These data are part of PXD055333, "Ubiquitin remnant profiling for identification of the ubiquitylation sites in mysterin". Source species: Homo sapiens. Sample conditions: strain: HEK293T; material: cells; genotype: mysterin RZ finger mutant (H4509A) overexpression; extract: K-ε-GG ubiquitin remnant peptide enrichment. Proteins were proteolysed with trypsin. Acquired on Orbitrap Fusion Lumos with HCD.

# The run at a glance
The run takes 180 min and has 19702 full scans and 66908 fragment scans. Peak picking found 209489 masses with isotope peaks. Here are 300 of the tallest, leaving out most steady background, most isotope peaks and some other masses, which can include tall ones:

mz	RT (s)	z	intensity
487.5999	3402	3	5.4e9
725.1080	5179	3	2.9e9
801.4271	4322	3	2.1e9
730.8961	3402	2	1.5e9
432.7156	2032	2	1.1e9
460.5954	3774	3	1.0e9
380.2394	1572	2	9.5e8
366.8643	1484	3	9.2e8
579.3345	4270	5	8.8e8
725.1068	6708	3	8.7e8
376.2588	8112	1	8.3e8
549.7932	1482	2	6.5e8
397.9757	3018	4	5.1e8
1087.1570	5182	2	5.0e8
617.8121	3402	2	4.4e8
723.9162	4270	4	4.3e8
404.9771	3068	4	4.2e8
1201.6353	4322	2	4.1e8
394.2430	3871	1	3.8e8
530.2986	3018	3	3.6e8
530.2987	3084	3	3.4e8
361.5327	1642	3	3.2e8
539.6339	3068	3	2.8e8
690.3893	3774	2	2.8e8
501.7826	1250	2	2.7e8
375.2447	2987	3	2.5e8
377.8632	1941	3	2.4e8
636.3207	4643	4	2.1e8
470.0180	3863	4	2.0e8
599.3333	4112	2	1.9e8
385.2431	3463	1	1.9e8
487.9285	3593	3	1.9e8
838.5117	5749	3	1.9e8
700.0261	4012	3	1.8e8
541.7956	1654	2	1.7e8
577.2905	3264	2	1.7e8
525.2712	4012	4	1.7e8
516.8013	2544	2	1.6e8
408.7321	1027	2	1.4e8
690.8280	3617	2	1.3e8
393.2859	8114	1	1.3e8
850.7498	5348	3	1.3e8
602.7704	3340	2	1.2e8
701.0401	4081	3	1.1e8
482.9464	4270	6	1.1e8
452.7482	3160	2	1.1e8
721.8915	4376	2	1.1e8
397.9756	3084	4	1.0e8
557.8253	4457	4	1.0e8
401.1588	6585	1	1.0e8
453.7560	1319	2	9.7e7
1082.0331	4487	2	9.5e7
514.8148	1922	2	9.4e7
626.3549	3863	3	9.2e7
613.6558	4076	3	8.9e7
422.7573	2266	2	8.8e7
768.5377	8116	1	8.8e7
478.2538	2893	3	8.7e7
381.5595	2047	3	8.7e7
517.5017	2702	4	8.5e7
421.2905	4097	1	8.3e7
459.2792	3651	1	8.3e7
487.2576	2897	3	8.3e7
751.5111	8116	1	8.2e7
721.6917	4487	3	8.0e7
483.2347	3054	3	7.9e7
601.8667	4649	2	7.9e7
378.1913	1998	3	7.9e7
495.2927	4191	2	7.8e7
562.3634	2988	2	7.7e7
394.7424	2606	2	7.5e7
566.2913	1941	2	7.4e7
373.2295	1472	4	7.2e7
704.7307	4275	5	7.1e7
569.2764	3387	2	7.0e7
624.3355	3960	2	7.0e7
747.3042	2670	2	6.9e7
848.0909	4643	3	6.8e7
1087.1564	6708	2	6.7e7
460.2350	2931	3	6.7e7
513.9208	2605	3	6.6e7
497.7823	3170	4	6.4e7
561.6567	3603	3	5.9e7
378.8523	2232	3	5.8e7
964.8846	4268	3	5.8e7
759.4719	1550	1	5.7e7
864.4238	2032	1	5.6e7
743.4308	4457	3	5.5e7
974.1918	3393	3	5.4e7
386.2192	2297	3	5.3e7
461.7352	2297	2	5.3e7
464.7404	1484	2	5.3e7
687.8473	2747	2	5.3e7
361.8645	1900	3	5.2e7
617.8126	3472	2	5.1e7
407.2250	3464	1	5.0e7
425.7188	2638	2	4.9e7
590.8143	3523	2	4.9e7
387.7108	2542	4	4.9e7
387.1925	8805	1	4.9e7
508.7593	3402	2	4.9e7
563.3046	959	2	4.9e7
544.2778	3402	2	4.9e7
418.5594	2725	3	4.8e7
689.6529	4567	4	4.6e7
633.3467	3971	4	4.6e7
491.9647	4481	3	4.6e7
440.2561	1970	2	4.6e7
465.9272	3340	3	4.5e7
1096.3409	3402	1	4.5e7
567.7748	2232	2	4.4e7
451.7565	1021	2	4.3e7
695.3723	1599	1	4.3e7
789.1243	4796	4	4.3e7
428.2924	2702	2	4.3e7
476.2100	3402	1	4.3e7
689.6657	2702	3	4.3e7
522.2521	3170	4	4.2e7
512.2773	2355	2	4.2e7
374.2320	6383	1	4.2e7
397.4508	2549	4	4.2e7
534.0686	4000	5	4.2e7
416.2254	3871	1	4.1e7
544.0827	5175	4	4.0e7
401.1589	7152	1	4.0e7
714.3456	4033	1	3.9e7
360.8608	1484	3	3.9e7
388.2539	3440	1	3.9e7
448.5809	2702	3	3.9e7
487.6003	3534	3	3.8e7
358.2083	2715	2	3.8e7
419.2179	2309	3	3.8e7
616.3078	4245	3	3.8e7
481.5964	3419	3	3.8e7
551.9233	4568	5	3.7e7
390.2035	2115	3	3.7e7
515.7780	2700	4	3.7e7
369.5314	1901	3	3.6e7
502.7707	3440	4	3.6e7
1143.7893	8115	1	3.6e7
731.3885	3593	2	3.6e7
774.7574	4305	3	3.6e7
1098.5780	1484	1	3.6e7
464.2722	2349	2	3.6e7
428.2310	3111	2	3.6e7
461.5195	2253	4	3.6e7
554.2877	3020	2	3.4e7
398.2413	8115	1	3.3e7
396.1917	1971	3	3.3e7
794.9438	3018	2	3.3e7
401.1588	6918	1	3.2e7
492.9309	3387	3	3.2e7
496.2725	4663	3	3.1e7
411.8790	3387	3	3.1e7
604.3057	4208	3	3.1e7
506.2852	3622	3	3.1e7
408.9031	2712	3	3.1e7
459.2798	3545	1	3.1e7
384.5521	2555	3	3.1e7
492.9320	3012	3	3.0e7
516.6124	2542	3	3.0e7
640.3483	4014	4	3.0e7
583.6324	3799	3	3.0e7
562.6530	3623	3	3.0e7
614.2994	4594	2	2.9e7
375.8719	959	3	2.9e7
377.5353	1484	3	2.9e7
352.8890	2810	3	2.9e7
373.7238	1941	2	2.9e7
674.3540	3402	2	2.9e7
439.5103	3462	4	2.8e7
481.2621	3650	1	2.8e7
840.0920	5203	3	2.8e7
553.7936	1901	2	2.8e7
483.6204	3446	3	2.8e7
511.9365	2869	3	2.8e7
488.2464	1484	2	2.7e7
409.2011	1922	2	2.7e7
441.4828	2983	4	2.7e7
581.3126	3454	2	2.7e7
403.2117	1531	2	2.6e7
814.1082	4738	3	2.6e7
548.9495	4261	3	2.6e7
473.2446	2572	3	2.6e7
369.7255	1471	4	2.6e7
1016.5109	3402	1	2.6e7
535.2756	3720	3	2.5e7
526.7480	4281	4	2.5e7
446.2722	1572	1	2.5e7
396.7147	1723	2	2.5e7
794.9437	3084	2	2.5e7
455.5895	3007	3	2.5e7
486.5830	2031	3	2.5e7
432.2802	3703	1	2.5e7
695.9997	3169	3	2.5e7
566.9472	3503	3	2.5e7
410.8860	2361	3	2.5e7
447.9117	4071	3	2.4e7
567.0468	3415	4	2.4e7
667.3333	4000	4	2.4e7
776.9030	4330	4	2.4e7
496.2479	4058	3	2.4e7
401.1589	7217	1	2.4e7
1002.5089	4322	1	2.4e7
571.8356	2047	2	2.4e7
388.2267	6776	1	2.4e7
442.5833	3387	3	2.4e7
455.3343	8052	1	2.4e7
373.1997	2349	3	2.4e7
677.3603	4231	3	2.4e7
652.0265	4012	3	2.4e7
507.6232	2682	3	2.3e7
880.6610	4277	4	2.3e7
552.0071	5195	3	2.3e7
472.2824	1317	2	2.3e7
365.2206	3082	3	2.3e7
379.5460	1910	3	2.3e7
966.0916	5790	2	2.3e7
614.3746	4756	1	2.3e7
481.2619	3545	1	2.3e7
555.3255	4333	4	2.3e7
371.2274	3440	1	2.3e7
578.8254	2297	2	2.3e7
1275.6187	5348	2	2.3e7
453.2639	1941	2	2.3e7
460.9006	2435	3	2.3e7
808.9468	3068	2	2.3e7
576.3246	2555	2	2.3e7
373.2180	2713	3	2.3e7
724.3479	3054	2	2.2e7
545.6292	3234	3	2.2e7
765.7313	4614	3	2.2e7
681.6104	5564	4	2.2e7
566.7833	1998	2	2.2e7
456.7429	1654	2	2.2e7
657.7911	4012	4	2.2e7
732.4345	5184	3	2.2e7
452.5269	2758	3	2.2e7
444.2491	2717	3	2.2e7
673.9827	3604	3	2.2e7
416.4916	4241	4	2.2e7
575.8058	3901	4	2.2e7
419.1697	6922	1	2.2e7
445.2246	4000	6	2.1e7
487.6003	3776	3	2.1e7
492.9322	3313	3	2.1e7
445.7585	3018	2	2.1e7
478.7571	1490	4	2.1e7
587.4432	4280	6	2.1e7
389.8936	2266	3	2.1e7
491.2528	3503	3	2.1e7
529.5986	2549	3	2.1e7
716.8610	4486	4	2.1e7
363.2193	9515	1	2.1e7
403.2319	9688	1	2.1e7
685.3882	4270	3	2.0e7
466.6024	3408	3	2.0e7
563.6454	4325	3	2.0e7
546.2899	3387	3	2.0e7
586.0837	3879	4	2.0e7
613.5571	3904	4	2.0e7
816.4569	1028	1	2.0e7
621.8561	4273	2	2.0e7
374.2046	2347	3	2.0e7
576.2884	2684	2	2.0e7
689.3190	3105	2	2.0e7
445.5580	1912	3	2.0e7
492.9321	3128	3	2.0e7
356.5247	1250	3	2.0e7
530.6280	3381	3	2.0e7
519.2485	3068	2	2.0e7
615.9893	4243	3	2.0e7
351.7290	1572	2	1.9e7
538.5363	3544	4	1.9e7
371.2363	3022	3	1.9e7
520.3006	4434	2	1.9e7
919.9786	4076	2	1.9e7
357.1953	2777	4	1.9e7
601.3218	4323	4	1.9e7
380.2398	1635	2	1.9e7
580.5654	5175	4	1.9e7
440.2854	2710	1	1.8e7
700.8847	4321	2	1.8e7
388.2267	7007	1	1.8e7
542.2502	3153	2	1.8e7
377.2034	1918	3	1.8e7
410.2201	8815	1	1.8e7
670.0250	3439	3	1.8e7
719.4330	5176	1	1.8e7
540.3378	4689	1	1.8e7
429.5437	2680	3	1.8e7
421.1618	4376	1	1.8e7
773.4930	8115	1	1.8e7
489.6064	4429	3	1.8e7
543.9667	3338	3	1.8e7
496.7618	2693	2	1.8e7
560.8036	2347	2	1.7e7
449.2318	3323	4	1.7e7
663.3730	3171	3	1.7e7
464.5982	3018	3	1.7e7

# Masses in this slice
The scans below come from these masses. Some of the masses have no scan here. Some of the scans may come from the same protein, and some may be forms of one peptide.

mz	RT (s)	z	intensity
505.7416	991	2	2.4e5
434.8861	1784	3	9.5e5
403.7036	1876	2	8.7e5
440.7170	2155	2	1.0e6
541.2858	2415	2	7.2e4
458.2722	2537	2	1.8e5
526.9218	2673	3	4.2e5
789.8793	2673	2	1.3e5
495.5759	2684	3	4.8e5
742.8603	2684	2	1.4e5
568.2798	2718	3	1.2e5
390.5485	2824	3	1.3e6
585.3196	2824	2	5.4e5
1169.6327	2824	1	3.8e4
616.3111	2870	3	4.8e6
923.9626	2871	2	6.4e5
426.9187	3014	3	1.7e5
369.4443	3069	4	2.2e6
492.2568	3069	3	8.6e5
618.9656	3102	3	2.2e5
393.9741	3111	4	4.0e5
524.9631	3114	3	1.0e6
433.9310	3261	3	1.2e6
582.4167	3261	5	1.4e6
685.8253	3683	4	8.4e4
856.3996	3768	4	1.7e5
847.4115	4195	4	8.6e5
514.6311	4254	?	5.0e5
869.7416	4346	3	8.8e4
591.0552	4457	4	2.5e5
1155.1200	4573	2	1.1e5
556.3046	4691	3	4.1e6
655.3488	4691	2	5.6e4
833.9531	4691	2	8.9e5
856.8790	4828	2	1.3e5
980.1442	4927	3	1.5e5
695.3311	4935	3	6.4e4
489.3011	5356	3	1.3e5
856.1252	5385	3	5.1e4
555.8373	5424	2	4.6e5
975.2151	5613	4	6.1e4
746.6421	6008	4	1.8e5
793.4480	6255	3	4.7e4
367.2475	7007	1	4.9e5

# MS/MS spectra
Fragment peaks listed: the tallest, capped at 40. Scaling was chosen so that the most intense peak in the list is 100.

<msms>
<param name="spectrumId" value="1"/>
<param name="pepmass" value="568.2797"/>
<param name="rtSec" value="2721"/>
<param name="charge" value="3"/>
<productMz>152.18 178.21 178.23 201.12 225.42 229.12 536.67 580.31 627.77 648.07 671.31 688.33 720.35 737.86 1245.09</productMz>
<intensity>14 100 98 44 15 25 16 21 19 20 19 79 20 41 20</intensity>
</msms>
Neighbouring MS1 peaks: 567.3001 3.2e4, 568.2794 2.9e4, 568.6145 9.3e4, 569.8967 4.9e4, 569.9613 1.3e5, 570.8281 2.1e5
Annotated peaks:
201.12: a2
229.12: b2
688.33: y12 2+
720.35: y7
737.86: y13 2+
Interpretation: DLVPDNSK[+114.0429]TADNATK (weak)
Protein: RNA transcription, translation and transport factor protein (RTRAF, Q9Y224), if the peptide is right

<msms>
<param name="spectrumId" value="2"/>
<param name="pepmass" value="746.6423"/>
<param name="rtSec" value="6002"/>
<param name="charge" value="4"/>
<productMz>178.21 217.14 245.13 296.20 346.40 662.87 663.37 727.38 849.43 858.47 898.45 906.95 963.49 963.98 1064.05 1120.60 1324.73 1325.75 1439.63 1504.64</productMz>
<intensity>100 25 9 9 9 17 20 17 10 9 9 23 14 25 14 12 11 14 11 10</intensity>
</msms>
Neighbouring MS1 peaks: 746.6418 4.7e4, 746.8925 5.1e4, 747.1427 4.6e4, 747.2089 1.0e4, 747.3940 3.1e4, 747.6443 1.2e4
Annotated peaks:
217.14: a2
245.13: b2
662.87: y10 2+
663.37: y10 2+ isotope
727.38: b8-H2O
849.43: y13 2+
858.47: b9
906.95: y14 2+
963.49: y15 2+
1324.73: y10
Interpretation: MITSAAGIISLLDEDEPQLK[+114.0429]EFALHK (weak)
Protein: 26S proteasome non-ATPase regulatory subunit 1 (PSMD1, Q99460), if the peptide is right

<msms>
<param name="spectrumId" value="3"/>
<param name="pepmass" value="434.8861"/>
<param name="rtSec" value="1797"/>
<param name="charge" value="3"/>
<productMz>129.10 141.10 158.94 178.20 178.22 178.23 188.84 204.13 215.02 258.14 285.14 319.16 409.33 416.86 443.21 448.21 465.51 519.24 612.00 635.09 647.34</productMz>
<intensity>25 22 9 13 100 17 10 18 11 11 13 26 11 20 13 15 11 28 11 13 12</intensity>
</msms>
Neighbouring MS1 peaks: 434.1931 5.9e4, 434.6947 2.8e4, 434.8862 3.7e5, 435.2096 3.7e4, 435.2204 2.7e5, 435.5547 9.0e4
Annotated peaks: no ion series assigned
Interpretation: unknown

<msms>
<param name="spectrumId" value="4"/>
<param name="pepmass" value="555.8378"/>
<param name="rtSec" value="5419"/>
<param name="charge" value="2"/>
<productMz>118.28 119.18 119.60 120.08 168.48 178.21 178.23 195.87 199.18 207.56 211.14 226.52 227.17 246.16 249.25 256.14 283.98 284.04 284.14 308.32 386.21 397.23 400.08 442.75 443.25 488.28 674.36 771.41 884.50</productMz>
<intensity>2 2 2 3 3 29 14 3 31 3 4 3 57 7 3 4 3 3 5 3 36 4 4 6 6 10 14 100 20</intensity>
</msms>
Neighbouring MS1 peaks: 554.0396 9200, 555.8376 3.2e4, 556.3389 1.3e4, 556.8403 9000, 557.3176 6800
Annotated peaks:
199.18: a2
211.14: int. LP
227.17: b2
246.16: y2
256.14: int. PW-CO
284.14: int. PW
386.21: y6 2+
397.23: int. LPW
442.75: y7 2+
443.25: y7 2+ isotope
488.28: y4
674.36: y5
771.41: y6
884.50: y7
Interpretation: LLLPWLEAR (very strong)
Protein: Clathrin heavy chain 1 (CLTC, Q00610)

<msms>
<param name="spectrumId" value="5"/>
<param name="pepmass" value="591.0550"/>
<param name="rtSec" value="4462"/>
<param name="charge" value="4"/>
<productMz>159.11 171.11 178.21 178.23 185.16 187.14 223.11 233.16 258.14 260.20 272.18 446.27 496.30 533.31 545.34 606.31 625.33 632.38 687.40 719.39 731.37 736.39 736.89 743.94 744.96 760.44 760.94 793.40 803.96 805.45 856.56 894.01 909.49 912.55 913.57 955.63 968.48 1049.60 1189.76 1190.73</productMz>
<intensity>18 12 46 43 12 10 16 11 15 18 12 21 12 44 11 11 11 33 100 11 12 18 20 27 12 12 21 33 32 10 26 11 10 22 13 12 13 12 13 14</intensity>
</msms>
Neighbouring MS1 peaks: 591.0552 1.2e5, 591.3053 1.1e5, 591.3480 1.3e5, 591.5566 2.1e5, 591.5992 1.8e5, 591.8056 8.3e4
Annotated peaks: no ion series assigned
Interpretation: no confident match

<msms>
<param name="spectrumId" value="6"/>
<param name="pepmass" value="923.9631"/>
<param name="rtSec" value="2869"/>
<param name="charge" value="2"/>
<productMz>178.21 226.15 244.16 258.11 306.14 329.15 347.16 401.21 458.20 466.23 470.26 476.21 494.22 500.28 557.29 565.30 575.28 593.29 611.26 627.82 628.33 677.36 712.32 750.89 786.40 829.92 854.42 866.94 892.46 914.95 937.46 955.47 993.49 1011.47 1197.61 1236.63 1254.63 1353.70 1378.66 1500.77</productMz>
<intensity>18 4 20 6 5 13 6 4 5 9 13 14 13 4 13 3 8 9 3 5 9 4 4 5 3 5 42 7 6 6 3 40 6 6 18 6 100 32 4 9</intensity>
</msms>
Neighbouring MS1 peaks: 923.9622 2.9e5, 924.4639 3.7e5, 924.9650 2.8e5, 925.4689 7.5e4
Annotated peaks:
226.15: y2-H2O
244.16: y2
258.11: b3-H2O
306.14: int. SAF
329.15: b4-H2O
347.16: b4
401.21: int. GK[+114.0429]T
466.23: a5
470.26: y4
476.21: b5-H2O
494.22: b5
500.28: int. VGK[+114.0429]T
557.29: y5
575.28: b6-H2O
593.29: b6
611.26: int. PEASPE
627.82: y11 2+
628.33: y6
677.36: y12 2+
750.89: y13 2+
786.40: y14 2+
829.92: y15 2+
854.42: y8
892.46: b8
914.95: precursor-H2O 2+
937.46: y9-H2O
955.47: y9
993.49: b9
1197.61: y10
1236.63: y11-H2O
1254.63: y11
1353.70: y12
1500.77: y13
Interpretation: TSSAFVGK[+114.0429]TPEASPEPK (very strong)
Protein: 26S proteasome non-ATPase regulatory subunit 1 (PSMD1, Q99460)

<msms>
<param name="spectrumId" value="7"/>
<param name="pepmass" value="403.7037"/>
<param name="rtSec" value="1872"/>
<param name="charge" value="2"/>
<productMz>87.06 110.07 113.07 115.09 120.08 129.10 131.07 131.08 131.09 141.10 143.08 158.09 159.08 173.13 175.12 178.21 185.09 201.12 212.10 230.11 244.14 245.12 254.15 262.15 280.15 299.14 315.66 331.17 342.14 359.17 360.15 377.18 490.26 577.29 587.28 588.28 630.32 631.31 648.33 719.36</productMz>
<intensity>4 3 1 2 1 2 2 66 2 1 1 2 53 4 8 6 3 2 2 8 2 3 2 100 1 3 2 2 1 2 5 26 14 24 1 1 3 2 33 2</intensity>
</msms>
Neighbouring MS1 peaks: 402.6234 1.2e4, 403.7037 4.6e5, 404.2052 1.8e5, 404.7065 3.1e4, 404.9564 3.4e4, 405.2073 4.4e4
Annotated peaks:
131.08: a2
158.09: y1-NH3
159.08: b2
175.12: y1
212.10: int. ATG-H2O
230.11: int. ATG
299.14: b4-H2O
315.66: y6-H2O 2+
490.26: y4
630.32: y6-H2O
648.33: y6
719.36: y7
Interpretation: SATGSEVR (moderate)
Protein: Bridge-like lipid transfer protein family member 2 (BLTP2, Q14667), if the peptide is right

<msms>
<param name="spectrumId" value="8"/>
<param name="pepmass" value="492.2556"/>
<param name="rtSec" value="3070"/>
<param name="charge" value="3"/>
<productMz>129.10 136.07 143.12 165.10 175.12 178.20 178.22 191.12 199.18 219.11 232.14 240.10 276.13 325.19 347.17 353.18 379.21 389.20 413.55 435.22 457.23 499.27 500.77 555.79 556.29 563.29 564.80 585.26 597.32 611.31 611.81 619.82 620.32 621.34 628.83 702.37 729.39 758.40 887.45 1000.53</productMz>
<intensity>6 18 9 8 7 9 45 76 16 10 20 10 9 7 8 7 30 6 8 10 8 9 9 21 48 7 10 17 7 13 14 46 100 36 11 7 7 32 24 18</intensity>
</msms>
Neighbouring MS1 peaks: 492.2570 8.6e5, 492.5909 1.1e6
Annotated peaks:
175.12: y1
191.12: a2
219.11: b2
232.14: y2
276.13: int. FQ
347.17: b3
379.21: y3
435.22: y6-H2O 2+
500.77: y7 2+
555.79: y8-H2O 2+
556.29: y8-NH3 2+
564.80: y8 2+
619.82: y9-H2O 2+
620.32: y9-NH3 2+
621.34: y4
628.83: y9 2+
702.37: y10 2+
758.40: y5
887.45: y6
1000.53: y7
Interpretation: AFQQLEHK[+114.0429]FGR (very strong)
Protein: Testis-specific Y-encoded-like protein 1 (TSPYL1, Q9H0U9)

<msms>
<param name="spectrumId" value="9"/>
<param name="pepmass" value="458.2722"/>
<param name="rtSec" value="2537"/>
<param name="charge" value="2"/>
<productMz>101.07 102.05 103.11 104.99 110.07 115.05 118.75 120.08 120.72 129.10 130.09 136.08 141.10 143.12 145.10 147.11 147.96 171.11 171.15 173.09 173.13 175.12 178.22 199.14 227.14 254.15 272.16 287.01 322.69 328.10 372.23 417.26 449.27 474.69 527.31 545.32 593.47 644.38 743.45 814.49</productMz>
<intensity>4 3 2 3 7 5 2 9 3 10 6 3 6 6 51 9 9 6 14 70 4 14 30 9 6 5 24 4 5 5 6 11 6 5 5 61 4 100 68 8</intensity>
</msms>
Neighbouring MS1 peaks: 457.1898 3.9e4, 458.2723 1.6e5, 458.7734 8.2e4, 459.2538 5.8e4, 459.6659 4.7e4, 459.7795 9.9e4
Annotated peaks:
101.07: immonium Q
143.12: int. AV-CO
145.10: a2
171.11: int. AV
171.15: int. VV-CO
173.09: b2
175.12: y1
199.14: int. VV
254.15: b3-H2O
272.16: b3
322.69: y4 2+
372.23: y5 2+
417.26: y2
449.27: precursor-H2O 2+
527.31: y3-H2O
545.32: y3
644.38: y4
743.45: y5
814.49: y6
Interpretation: TAVVQK[+114.0429]R (very strong)
Protein: Small ribosomal subunit protein uS3 (RPS3, P23396)

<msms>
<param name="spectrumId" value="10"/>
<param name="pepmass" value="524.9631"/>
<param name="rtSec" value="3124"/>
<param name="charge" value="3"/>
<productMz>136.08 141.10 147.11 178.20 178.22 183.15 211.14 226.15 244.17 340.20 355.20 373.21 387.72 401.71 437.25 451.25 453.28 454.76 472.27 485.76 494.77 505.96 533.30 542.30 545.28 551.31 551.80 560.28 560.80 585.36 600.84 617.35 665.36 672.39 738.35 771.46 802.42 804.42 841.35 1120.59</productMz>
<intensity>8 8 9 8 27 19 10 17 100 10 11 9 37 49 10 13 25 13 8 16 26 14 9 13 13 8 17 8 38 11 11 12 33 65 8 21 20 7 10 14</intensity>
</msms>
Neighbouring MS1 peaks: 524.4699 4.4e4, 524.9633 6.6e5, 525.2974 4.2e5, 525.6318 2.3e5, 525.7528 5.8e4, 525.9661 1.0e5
Annotated peaks:
147.11: y1
183.15: int. PL-CO
211.14: int. PL
226.15: y2-H2O
244.17: y2
340.20: b2
355.20: y3-H2O
373.21: y3
401.71: b6 2+
437.25: int. HVSI
451.25: b7 2+
453.28: b3
454.76: y8 2+
472.27: y4
485.76: b8-H2O 2+
494.77: b8 2+
533.30: b4-NH3
542.30: b9-H2O 2+
551.31: b9 2+
551.80: y10-H2O 2+
560.28: int. PLPDH
560.80: y10 2+
585.36: y5
600.84: b10 2+
617.35: y11 2+
665.36: b5
672.39: y6
771.46: y7
802.42: b6
1120.59: y10
Interpretation: K[+114.0429]PLPDHVSIVEPK (very strong)
Protein: Small ribosomal subunit protein uS3 (RPS3, P23396)

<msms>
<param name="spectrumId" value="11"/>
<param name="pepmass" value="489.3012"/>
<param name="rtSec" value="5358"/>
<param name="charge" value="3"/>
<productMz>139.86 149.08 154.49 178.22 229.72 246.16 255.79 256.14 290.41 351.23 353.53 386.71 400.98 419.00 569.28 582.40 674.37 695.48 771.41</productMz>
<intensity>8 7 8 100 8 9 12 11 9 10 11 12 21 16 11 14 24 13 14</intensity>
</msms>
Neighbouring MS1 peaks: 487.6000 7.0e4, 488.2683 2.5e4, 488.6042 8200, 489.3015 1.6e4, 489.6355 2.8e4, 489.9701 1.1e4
Against scan 4, the neutral mass is about 355.22 Da heavier. The peaks in common include scan 4's y2, y5 and y6. Shifted by that mass: scan 4's b2 to 582.40 (b4 here).
Annotated peaks:
246.16: y2
582.40: b4
674.37: y5
695.48: b5
771.41: y6
Interpretation: LK[+114.0429]LLLPWLEAR (strong)
Protein: Clathrin heavy chain 1 (CLTC, Q00610)

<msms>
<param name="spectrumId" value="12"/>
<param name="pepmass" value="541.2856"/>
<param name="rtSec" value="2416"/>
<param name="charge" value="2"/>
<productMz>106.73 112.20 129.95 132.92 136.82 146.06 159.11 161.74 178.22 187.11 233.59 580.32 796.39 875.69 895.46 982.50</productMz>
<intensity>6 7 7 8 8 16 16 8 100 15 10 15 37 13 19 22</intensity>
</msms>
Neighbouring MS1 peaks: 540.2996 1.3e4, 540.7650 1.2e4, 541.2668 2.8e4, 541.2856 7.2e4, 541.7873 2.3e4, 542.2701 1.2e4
Annotated peaks:
159.11: a2
187.11: b2
580.32: y3
796.39: y5
895.46: y6
982.50: y7
Interpretation: VSVTDYK[+114.0429]R (very strong)
Protein: Adenylyltransferase and sulfurtransferase MOCS3 (MOCS3, O95396)

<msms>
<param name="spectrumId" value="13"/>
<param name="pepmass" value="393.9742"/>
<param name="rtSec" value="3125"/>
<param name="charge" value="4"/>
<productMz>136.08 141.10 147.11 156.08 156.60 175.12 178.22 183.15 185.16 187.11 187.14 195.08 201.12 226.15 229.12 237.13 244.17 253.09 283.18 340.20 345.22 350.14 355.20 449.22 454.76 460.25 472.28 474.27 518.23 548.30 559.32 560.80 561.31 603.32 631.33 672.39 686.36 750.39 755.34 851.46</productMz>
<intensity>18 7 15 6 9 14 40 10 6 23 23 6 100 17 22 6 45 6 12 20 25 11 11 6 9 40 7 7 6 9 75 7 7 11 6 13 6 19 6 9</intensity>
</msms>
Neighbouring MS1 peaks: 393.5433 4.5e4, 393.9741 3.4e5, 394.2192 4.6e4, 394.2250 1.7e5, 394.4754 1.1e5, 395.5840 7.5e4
Same neutral mass as scan 10, at another charge and at about the same time. The peaks in common include that scan's b2, y1, y2, y4, y6, y8 2+ and y10 2+.
Annotated peaks:
147.11: y1
187.11: y3 2+
226.15: y2-H2O
244.17: y2
340.20: b2
350.14: int. PDH
355.20: y3-H2O
449.22: int. PDHV
454.76: y8 2+
472.28: y4
560.80: y10 2+
561.31: y10 2+ isotope
672.39: y6
Interpretation: K[+114.0429]PLPDHVSIVEPK (very strong)
Protein: Small ribosomal subunit protein uS3 (RPS3, P23396)

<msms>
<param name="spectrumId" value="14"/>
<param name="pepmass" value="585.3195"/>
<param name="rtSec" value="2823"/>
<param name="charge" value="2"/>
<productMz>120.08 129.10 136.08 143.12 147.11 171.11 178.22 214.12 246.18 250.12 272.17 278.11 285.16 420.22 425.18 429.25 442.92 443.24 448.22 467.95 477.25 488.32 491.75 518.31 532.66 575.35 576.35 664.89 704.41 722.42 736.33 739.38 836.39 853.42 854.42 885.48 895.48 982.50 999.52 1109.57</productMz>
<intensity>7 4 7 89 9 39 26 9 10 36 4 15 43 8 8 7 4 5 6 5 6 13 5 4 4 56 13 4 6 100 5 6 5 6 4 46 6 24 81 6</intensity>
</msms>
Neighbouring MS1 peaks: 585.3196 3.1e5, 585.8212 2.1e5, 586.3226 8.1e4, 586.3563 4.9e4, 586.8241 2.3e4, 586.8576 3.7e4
Annotated peaks:
120.08: immonium F
129.10: y1-H2O
136.08: immonium Y
143.12: a2
147.11: y1
171.11: b2
214.12: int. VN
246.18: y2
250.12: int. NY-CO
278.11: int. NY
285.16: b3
420.22: a4
425.18: int. NYF
429.25: int. SK[+114.0429]V
443.24: y6 2+
448.22: b4
477.25: int. FSK[+114.0429]
488.32: y3
491.75: y7-NH3 2+
575.35: y4
704.41: y5-H2O
722.42: y5
885.48: y6
982.50: y7-NH3
999.52: y7
Interpretation: AVNYFSK[+114.0429]VK (very strong)
Protein: Clathrin heavy chain 1 (CLTC, Q00610)

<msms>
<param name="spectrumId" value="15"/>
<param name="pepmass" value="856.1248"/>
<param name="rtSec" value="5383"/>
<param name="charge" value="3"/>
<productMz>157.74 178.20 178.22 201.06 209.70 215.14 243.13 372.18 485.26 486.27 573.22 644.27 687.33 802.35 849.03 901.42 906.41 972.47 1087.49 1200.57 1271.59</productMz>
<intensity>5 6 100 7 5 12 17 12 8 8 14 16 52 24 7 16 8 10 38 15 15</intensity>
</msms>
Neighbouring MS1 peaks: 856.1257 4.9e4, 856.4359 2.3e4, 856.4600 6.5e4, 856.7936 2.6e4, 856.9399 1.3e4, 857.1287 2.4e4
Annotated peaks:
215.14: a2
243.13: b2
372.18: b3
485.26: b4
687.33: y6
802.35: y7
901.42: y8
972.47: y9
1087.49: y10
1200.57: y11
1271.59: y12
Interpretation: LEELLTK[+114.0429]QLLALDAVDPQGEEK (strong)
Protein: BAG family molecular chaperone regulator 5 (BAG5, Q9UL15)

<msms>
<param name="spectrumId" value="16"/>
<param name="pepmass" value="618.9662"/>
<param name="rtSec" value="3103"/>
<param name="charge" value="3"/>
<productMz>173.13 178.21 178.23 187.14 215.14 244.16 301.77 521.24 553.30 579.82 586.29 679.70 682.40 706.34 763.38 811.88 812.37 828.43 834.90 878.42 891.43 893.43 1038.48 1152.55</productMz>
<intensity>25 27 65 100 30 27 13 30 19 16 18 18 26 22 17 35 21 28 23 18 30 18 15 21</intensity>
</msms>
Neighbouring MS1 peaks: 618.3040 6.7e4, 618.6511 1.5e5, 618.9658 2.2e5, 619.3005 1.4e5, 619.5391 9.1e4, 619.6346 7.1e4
Annotated peaks:
187.14: a2
215.14: b2
521.24: y4
763.38: y5
811.88: y12-H2O 2+
812.37: y12-NH3 2+
891.43: y6
1152.55: y8
Interpretation: TLQTMQNFQK[+114.0429]ENMK (very strong)
Protein: Charged multivesicular body protein 2b (CHMP2B, Q9UQN3)

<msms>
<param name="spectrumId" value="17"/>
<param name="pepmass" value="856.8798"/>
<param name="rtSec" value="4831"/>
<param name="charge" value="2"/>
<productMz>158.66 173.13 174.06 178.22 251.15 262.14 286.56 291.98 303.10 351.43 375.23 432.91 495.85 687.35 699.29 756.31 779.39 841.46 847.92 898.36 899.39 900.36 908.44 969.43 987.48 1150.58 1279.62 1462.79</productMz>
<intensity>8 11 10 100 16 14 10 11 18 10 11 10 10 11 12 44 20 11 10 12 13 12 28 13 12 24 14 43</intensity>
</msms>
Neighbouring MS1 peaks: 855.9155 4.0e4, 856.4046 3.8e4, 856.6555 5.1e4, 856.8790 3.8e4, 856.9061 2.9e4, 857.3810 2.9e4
Annotated peaks:
174.06: b1
262.14: y2
303.10: b2
375.23: y3
779.39: y6
908.44: y7
1150.58: y8
1279.62: y9
Interpretation: [+42.0106]-MEMEK[+114.0429]EFEQIDK (very strong)
Protein: Tyrosine-protein phosphatase non-receptor type 1 (PTPN1, P18031)

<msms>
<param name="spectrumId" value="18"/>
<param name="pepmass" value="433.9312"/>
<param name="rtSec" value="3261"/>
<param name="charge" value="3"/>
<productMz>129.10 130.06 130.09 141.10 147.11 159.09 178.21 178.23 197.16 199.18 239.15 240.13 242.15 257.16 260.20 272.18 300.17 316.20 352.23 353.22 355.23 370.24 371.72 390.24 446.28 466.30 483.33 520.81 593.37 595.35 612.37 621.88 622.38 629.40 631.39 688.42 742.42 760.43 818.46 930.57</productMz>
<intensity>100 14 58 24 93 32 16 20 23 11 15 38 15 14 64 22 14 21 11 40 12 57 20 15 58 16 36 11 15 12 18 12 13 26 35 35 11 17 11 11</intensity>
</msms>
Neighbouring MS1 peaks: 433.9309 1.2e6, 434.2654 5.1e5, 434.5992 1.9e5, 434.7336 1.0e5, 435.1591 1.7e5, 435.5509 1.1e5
Annotated peaks:
129.10: y1-H2O
130.09: y1-NH3
147.11: y1
159.09: immonium W
239.15: b2-H2O
240.13: b2-NH3
242.15: int. QL
257.16: b2
260.20: y2
272.18: int. WL-CO
300.17: int. WL
352.23: b3-H2O
353.22: b3-NH3
370.24: b3
446.28: y3
466.30: b4-NH3
483.33: b4
595.35: b5-NH3
612.37: b5
688.42: y4
Interpretation: KQLLEK[+114.0429]WLK (very strong)
Protein: Clathrin heavy chain 1 (CLTC, Q00610) (or a close relative)

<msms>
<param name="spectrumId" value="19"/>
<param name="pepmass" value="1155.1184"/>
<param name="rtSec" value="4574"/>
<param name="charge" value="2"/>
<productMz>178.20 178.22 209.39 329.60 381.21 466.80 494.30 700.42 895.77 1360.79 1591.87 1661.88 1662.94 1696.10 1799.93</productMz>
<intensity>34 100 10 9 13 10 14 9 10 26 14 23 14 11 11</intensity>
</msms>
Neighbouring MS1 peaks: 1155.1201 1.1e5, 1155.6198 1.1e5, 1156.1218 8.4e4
Annotated peaks:
381.21: y3
494.30: y4
1360.79: y11
Interpretation: VIQC[+57.0215]FAETGQVQK[+114.0429]IVLYAK (weak)
Protein: Clathrin heavy chain 1 (CLTC, Q00610), if the peptide is right

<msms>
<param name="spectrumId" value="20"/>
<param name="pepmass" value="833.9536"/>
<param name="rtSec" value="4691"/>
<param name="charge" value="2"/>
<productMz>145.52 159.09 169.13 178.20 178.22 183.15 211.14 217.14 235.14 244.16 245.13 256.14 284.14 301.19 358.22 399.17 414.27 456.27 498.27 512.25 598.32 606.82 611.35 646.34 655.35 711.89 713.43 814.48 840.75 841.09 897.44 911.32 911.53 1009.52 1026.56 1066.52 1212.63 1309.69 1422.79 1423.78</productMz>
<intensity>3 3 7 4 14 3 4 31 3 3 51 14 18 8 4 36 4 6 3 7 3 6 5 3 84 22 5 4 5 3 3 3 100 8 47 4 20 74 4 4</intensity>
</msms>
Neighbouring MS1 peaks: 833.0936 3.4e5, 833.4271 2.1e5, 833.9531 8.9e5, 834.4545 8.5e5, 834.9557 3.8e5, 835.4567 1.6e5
Annotated peaks:
159.09: immonium W
183.15: int. LP-CO
211.14: int. LP
217.14: a2
244.16: y2
245.13: b2
256.14: int. PW-CO
284.14: int. PW
301.19: y3
358.22: b3
399.17: int. PWD
414.27: y4
456.27: y8 2+
498.27: int. PTGK[+114.0429]
512.25: int. LPWD
606.82: y10 2+
611.35: int. PTGK[+114.0429]I
646.34: y11-H2O 2+
655.35: y11 2+
711.89: y12 2+
713.43: y6
814.48: y7
911.53: y8
1026.56: y9
1212.63: y10
1309.69: y11
Interpretation: IMLPWDPTGK[+114.0429]IGPK (very strong)
Protein: Small ribosomal subunit protein uS3 (RPS3, P23396)

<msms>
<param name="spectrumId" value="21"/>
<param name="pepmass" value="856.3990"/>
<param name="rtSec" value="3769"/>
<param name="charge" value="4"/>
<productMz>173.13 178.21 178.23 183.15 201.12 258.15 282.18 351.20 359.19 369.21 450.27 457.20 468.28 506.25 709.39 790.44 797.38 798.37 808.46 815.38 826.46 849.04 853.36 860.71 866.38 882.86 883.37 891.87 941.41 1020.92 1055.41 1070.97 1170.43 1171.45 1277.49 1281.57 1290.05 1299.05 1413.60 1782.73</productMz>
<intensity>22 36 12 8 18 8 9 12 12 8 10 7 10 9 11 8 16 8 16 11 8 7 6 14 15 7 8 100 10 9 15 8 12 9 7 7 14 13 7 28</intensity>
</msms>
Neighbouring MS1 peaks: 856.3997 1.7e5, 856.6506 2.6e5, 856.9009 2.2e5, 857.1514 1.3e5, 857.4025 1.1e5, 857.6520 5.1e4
Annotated peaks:
173.13: a2
201.12: b2
258.15: b3
282.18: int. PIA
359.19: b4
369.21: int. GTPI
457.20: int. PGSTN
468.28: int. PIASV
506.25: y4
709.39: b8-H2O
808.46: b9-H2O
826.46: b9
853.36: y7
866.38: y24 3+
882.86: y15-H2O 2+
883.37: y15-NH3 2+
891.87: y15 2+
941.41: y16 2+
1055.41: y9
1070.97: y19 2+
1170.43: y10
1290.05: y24-H2O 2+
1299.05: y24 2+
1782.73: y15
Interpretation: TVGTPIASVPGSTNTGTVPGSEK[+114.0429]DSDSMETEEK (strong)
Protein: 26S proteasome non-ATPase regulatory subunit 1 (PSMD1, Q99460)

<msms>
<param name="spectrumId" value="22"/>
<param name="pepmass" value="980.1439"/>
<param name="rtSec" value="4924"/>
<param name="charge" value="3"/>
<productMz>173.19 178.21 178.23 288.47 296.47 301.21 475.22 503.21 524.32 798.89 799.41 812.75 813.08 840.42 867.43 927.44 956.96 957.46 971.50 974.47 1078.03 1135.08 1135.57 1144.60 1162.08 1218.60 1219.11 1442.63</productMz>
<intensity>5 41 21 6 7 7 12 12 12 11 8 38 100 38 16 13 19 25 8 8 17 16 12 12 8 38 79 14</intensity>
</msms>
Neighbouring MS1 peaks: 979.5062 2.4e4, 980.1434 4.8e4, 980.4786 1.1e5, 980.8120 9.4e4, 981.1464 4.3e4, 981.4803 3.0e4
Annotated peaks:
475.22: a4
503.21: b4
524.32: int. PALK[+114.0429]
840.42: y8
927.44: y9
956.96: y18 2+
957.46: y18 2+ isotope
974.47: precursor-NH3 3+
1078.03: y19 2+
1218.60: y22 2+
1219.11: y22 2+ isotope
1442.63: y13
Interpretation: [-17.0265]-QDLYPALK[+114.0429]GVNTVFHC[+57.0215]ASPPPSSNNK (weak)
Protein: Sterol-4-alpha-carboxylate 3-dehydrogenase, decarboxylating (NSDHL, Q15738), if the peptide is right

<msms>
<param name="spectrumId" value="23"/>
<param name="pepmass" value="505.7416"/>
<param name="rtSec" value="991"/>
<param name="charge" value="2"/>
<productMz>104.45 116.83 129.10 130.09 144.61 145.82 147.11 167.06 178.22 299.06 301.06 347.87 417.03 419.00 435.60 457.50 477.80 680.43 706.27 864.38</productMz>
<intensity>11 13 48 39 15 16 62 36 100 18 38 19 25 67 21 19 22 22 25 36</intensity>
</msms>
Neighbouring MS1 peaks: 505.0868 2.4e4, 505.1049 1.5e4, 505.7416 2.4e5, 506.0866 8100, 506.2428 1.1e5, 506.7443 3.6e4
Annotated peaks: no ion series assigned
Interpretation: none found

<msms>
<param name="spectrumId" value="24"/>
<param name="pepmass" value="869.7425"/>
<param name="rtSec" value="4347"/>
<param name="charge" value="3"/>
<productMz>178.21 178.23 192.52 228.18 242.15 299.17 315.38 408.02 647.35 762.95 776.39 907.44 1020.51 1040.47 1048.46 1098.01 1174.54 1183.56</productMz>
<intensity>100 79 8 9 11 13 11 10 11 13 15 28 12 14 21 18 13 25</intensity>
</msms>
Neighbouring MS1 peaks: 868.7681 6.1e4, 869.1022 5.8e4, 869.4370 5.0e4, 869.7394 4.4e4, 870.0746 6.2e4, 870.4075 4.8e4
Annotated peaks:
647.35: y4
776.39: y5
907.44: y6
1020.51: y7
1174.54: b10
Interpretation: ATQLEQMKEDYSYIMETK[+114.0429]ER (strong)
Protein: Structural maintenance of chromosomes protein 6 (SMC6, Q96SB8)

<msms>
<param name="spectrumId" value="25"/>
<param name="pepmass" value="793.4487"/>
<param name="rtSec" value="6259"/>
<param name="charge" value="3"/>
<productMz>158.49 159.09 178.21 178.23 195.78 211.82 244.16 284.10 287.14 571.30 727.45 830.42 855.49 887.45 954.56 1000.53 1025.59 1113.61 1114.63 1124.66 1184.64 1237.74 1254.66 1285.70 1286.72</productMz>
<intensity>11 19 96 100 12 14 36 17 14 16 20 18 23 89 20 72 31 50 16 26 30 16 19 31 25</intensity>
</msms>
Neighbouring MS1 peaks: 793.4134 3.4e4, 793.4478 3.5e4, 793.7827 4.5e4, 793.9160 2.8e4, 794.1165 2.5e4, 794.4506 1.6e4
Annotated peaks:
244.16: y2
571.30: b9 2+
727.45: y7
855.49: y8
954.56: y9
1025.59: y10
1124.66: y11
1237.74: y12
1254.66: b10
Interpretation: ELQTK[+114.0429]INEAIVAVQAIIADPK (strong)
Protein: RNA transcription, translation and transport factor protein (RTRAF, Q9Y224)
Probable second peptide in the scan: WNTALIGLMTYFR, 2+, precursor 793.41. Ions: y6 830.42, y7 887.45, b9 1000.53, y9 1113.61, y10 1184.64

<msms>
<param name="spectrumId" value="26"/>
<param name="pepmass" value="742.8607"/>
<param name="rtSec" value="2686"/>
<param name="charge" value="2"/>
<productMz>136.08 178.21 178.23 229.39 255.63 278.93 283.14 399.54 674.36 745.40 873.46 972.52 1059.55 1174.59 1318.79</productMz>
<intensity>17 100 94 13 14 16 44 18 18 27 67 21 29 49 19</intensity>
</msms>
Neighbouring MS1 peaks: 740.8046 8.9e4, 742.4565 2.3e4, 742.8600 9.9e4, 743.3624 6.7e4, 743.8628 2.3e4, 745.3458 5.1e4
Annotated peaks:
136.08: immonium Y
283.14: a2
674.36: y4
745.40: y5
873.46: y6
972.52: y7
1059.55: y8
1174.59: y9
Interpretation: YFDSVQAK[+114.0429]EQR (very strong)
Protein: E3 ubiquitin-protein ligase UBR2 (UBR2, Q8IWV8)

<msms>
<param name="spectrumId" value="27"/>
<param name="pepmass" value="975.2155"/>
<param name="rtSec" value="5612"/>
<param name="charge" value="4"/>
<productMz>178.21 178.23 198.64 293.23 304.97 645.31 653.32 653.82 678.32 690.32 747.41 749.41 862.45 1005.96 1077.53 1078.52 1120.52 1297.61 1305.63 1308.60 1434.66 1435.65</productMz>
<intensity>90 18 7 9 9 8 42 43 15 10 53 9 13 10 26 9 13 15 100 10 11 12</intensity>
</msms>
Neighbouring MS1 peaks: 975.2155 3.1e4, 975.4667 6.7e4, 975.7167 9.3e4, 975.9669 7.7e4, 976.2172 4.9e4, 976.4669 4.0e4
Annotated peaks:
653.32: y11 2+
653.82: y11 2+ isotope
678.32: b7
747.41: y6
862.45: y7
1005.96: b19 2+
1077.53: y9
1305.63: y11
1434.66: y12
1435.65: y12 isotope
Interpretation: YGAAMALGIC[+57.0215]C[+57.0215]AGTGNK[+114.0429]EAINLLEPMTNDPVNYVR (weak)
Protein: 26S proteasome non-ATPase regulatory subunit 1 (PSMD1, Q99460), if the peptide is right

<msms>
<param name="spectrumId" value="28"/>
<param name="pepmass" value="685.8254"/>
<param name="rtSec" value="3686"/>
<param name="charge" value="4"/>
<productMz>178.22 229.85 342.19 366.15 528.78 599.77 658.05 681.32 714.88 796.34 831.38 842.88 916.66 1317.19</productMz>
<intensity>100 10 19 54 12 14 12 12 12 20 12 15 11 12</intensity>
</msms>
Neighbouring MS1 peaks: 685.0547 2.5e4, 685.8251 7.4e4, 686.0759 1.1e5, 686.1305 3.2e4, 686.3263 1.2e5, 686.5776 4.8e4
Annotated peaks:
528.78: b9 2+
599.77: y8 2+
681.32: y5
714.88: b13 2+
796.34: y6
842.88: y13 2+
Interpretation: KLTALDYHNPAGFNC[+57.0215]K[+114.0429]DETEFR (weak) or K[+114.0429]LTALDYHNPAGFNC[+57.0215]KDETEFR (very weak)
These differ only in where the modification sits.
Protein: RNA transcription, translation and transport factor protein (RTRAF, Q9Y224), if the peptide is right

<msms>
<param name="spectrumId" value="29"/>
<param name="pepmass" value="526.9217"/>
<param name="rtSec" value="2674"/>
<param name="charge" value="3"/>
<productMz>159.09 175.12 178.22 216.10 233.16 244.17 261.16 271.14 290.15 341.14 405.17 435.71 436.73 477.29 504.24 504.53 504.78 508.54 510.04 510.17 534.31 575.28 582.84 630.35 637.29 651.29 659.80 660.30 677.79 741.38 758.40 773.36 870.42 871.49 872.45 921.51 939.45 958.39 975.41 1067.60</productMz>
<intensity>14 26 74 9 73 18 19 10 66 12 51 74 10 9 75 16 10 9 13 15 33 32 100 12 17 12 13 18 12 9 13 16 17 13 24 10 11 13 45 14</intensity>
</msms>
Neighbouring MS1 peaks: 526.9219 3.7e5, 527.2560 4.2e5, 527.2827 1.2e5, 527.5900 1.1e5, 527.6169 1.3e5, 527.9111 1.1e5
Annotated peaks:
175.12: y1
233.16: a2
261.16: b2
290.15: y2
405.17: y3
504.24: y4
575.28: y5
651.29: y11-NH3 2+
659.80: y11 2+
660.30: y11 2+ isotope
958.39: y9-NH3
975.41: y9
Interpretation: FLTK[+114.0429]GDNNAVDDR (very strong)
Protein: Signal peptidase complex catalytic subunit SEC11A (SEC11A, P67812) (or a close relative)

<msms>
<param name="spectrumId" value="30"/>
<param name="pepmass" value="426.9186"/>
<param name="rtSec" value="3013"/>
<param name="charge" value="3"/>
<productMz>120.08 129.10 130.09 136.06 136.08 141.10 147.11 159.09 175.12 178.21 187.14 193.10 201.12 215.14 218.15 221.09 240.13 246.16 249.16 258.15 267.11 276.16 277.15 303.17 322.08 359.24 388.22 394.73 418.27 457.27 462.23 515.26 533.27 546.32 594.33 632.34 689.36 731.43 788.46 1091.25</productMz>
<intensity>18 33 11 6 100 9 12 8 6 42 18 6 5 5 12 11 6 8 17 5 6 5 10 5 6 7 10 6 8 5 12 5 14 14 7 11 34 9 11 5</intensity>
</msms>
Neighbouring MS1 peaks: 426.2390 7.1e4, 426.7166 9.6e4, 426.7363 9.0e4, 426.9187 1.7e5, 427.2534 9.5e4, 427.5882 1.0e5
Annotated peaks:
129.10: y1-H2O
130.09: y1-NH3
136.08: immonium Y
147.11: y1
201.12: y2-NH3
218.15: y2
249.16: a2
277.15: b2
394.73: y6 2+
418.27: y4
546.32: y5
788.46: y6
Interpretation: LYTLK[+114.0429]QSLAK (very strong)
Protein: Translin-associated protein X (TSNAX, Q99598)

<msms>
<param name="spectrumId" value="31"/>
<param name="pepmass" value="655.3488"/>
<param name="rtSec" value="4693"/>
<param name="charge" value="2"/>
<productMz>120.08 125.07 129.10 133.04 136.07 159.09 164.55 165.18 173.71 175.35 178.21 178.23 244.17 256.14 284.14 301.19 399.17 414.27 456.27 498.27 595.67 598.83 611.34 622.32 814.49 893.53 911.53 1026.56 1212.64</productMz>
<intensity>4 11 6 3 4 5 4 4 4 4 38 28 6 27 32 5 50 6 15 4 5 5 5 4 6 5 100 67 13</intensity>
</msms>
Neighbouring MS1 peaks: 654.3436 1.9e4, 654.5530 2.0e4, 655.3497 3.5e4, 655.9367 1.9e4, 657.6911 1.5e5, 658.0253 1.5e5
Relative to scan 20, this peptide measures about 357.21 Da lighter. The two peak together, so the shorter may have broken off the longer in the ion source. Shared peaks include scan 20's y2, y3, y4, y8, y8 2+, y9 and y10.
Annotated peaks:
129.10: y1-H2O
159.09: immonium W
244.17: y2
256.14: a2
284.14: b2
301.19: y3
399.17: b3
414.27: y4
456.27: y8 2+
498.27: int. PTGK[+114.0429]
911.53: y8
1026.56: y9
1212.64: y10
Interpretation: PWDPTGK[+114.0429]IGPK (very strong)
Protein: Small ribosomal subunit protein uS3 (RPS3, P23396)

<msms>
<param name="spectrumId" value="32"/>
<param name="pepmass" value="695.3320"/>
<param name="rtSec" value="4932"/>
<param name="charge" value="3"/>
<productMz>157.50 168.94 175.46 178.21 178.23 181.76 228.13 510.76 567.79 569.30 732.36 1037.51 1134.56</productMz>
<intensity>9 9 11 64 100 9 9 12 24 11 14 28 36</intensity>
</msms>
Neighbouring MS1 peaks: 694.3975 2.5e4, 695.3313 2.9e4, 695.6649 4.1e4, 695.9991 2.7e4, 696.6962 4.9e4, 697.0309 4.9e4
Annotated peaks:
567.79: y9 2+
569.30: y4
732.36: y5
1037.51: y8
1134.56: y9
Interpretation: NPMK[+114.0429]AMYPGTFYFQFK (strong)
Protein: DNA dC->dU-editing enzyme APOBEC-3C (APOBEC3C, Q9NRW3)

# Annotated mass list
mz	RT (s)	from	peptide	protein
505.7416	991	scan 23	no label	-
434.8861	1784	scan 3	no label	-
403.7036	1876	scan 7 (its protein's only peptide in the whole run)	SATGSEVR (uncertain)	BLTP2, if the peptide is right (rests on one peptide)
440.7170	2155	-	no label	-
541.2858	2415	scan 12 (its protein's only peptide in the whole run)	VSVTDYK[+114.0429]R	MOCS3 (rests on one peptide)
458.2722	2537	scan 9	TAVVQK[+114.0429]R	RPS3
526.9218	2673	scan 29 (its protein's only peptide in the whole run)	FLTK[+114.0429]GDNNAVDDR	SEC11A (or a close relative) (rests on one peptide)
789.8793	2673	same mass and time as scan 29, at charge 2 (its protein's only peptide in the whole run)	FLTK[+114.0429]GDNNAVDDR	SEC11A (or a close relative) (rests on one peptide)
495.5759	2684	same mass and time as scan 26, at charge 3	YFDSVQAK[+114.0429]EQR	UBR2
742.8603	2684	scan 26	YFDSVQAK[+114.0429]EQR	UBR2
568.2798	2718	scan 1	DLVPDNSK[+114.0429]TADNATK (uncertain)	RTRAF, if the peptide is right
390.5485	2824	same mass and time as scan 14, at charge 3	AVNYFSK[+114.0429]VK	CLTC
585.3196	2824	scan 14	AVNYFSK[+114.0429]VK	CLTC
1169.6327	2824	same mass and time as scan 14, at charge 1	AVNYFSK[+114.0429]VK	CLTC
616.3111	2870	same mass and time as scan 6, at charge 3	TSSAFVGK[+114.0429]TPEASPEPK	PSMD1
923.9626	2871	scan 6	TSSAFVGK[+114.0429]TPEASPEPK	PSMD1
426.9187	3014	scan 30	LYTLK[+114.0429]QSLAK	TSNAX
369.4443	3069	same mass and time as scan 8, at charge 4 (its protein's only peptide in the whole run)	AFQQLEHK[+114.0429]FGR	TSPYL1 (rests on one peptide)
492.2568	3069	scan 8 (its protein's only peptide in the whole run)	AFQQLEHK[+114.0429]FGR	TSPYL1 (rests on one peptide)
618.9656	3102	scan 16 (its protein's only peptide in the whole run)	TLQTMQNFQK[+114.0429]ENMK	CHMP2B (rests on one peptide)
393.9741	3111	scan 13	K[+114.0429]PLPDHVSIVEPK	RPS3
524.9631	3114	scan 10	K[+114.0429]PLPDHVSIVEPK	RPS3
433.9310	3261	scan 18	KQLLEK[+114.0429]WLK	CLTC (or a close relative)
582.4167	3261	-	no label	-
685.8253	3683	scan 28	KLTALDYHNPAGFNC[+57.0215]K[+114.0429]DETEFR (only a guess)	RTRAF, if the peptide is right
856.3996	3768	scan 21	TVGTPIASVPGSTNTGTVPGSEK[+114.0429]DSDSMETEEK	PSMD1
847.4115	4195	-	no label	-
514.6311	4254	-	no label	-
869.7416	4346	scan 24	ATQLEQMKEDYSYIMETK[+114.0429]ER	SMC6
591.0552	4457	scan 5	no label	-
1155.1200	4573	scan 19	VIQC[+57.0215]FAETGQVQK[+114.0429]IVLYAK (uncertain)	CLTC, if the peptide is right
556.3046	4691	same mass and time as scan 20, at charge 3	IMLPWDPTGK[+114.0429]IGPK	RPS3
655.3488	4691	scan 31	PWDPTGK[+114.0429]IGPK	RPS3
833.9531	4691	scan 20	IMLPWDPTGK[+114.0429]IGPK	RPS3
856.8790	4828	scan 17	[+42.0106]-MEMEK[+114.0429]EFEQIDK	PTPN1
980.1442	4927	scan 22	[-17.0265]-QDLYPALK[+114.0429]GVNTVFHC[+57.0215]ASPPPSSNNK (uncertain)	NSDHL, if the peptide is right
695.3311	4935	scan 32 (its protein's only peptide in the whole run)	NPMK[+114.0429]AMYPGTFYFQFK	APOBEC3C (rests on one peptide)
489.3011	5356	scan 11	LK[+114.0429]LLLPWLEAR	CLTC
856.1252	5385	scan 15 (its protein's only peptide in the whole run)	LEELLTK[+114.0429]QLLALDAVDPQGEEK	BAG5 (rests on one peptide)
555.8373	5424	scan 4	LLLPWLEAR	CLTC
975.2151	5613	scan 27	YGAAMALGIC[+57.0215]C[+57.0215]AGTGNK[+114.0429]EAINLLEPMTNDPVNYVR (uncertain)	PSMD1, if the peptide is right
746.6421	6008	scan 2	MITSAAGIISLLDEDEPQLK[+114.0429]EFALHK (uncertain)	PSMD1, if the peptide is right
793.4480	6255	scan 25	ELQTK[+114.0429]INEAIVAVQAIIADPK	RTRAF
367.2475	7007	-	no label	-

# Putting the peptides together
- Scans 4, 11, 14 and 18: 4 peptides of Clathrin heavy chain 1 (CLTC, Q00610). These scans cover residues 445-453, 855-865 and 1435-1443 of its 1675 residues. 1 of the peptides could also come from a close relative. Scan 19 may belong here too.
- Scans 6 and 21: 2 peptides of 26S proteasome non-ATPase regulatory subunit 1 (PSMD1, Q99460). These scans cover residues 270-319 of its 953 residues. Scans 2 and 27 may belong here too.
- Scans 9, 10, 13, 20 and 31: 4 peptides of Small ribosomal subunit protein uS3 (RPS3, P23396). These scans cover residues 70-76 and 188-214 of its 243 residues.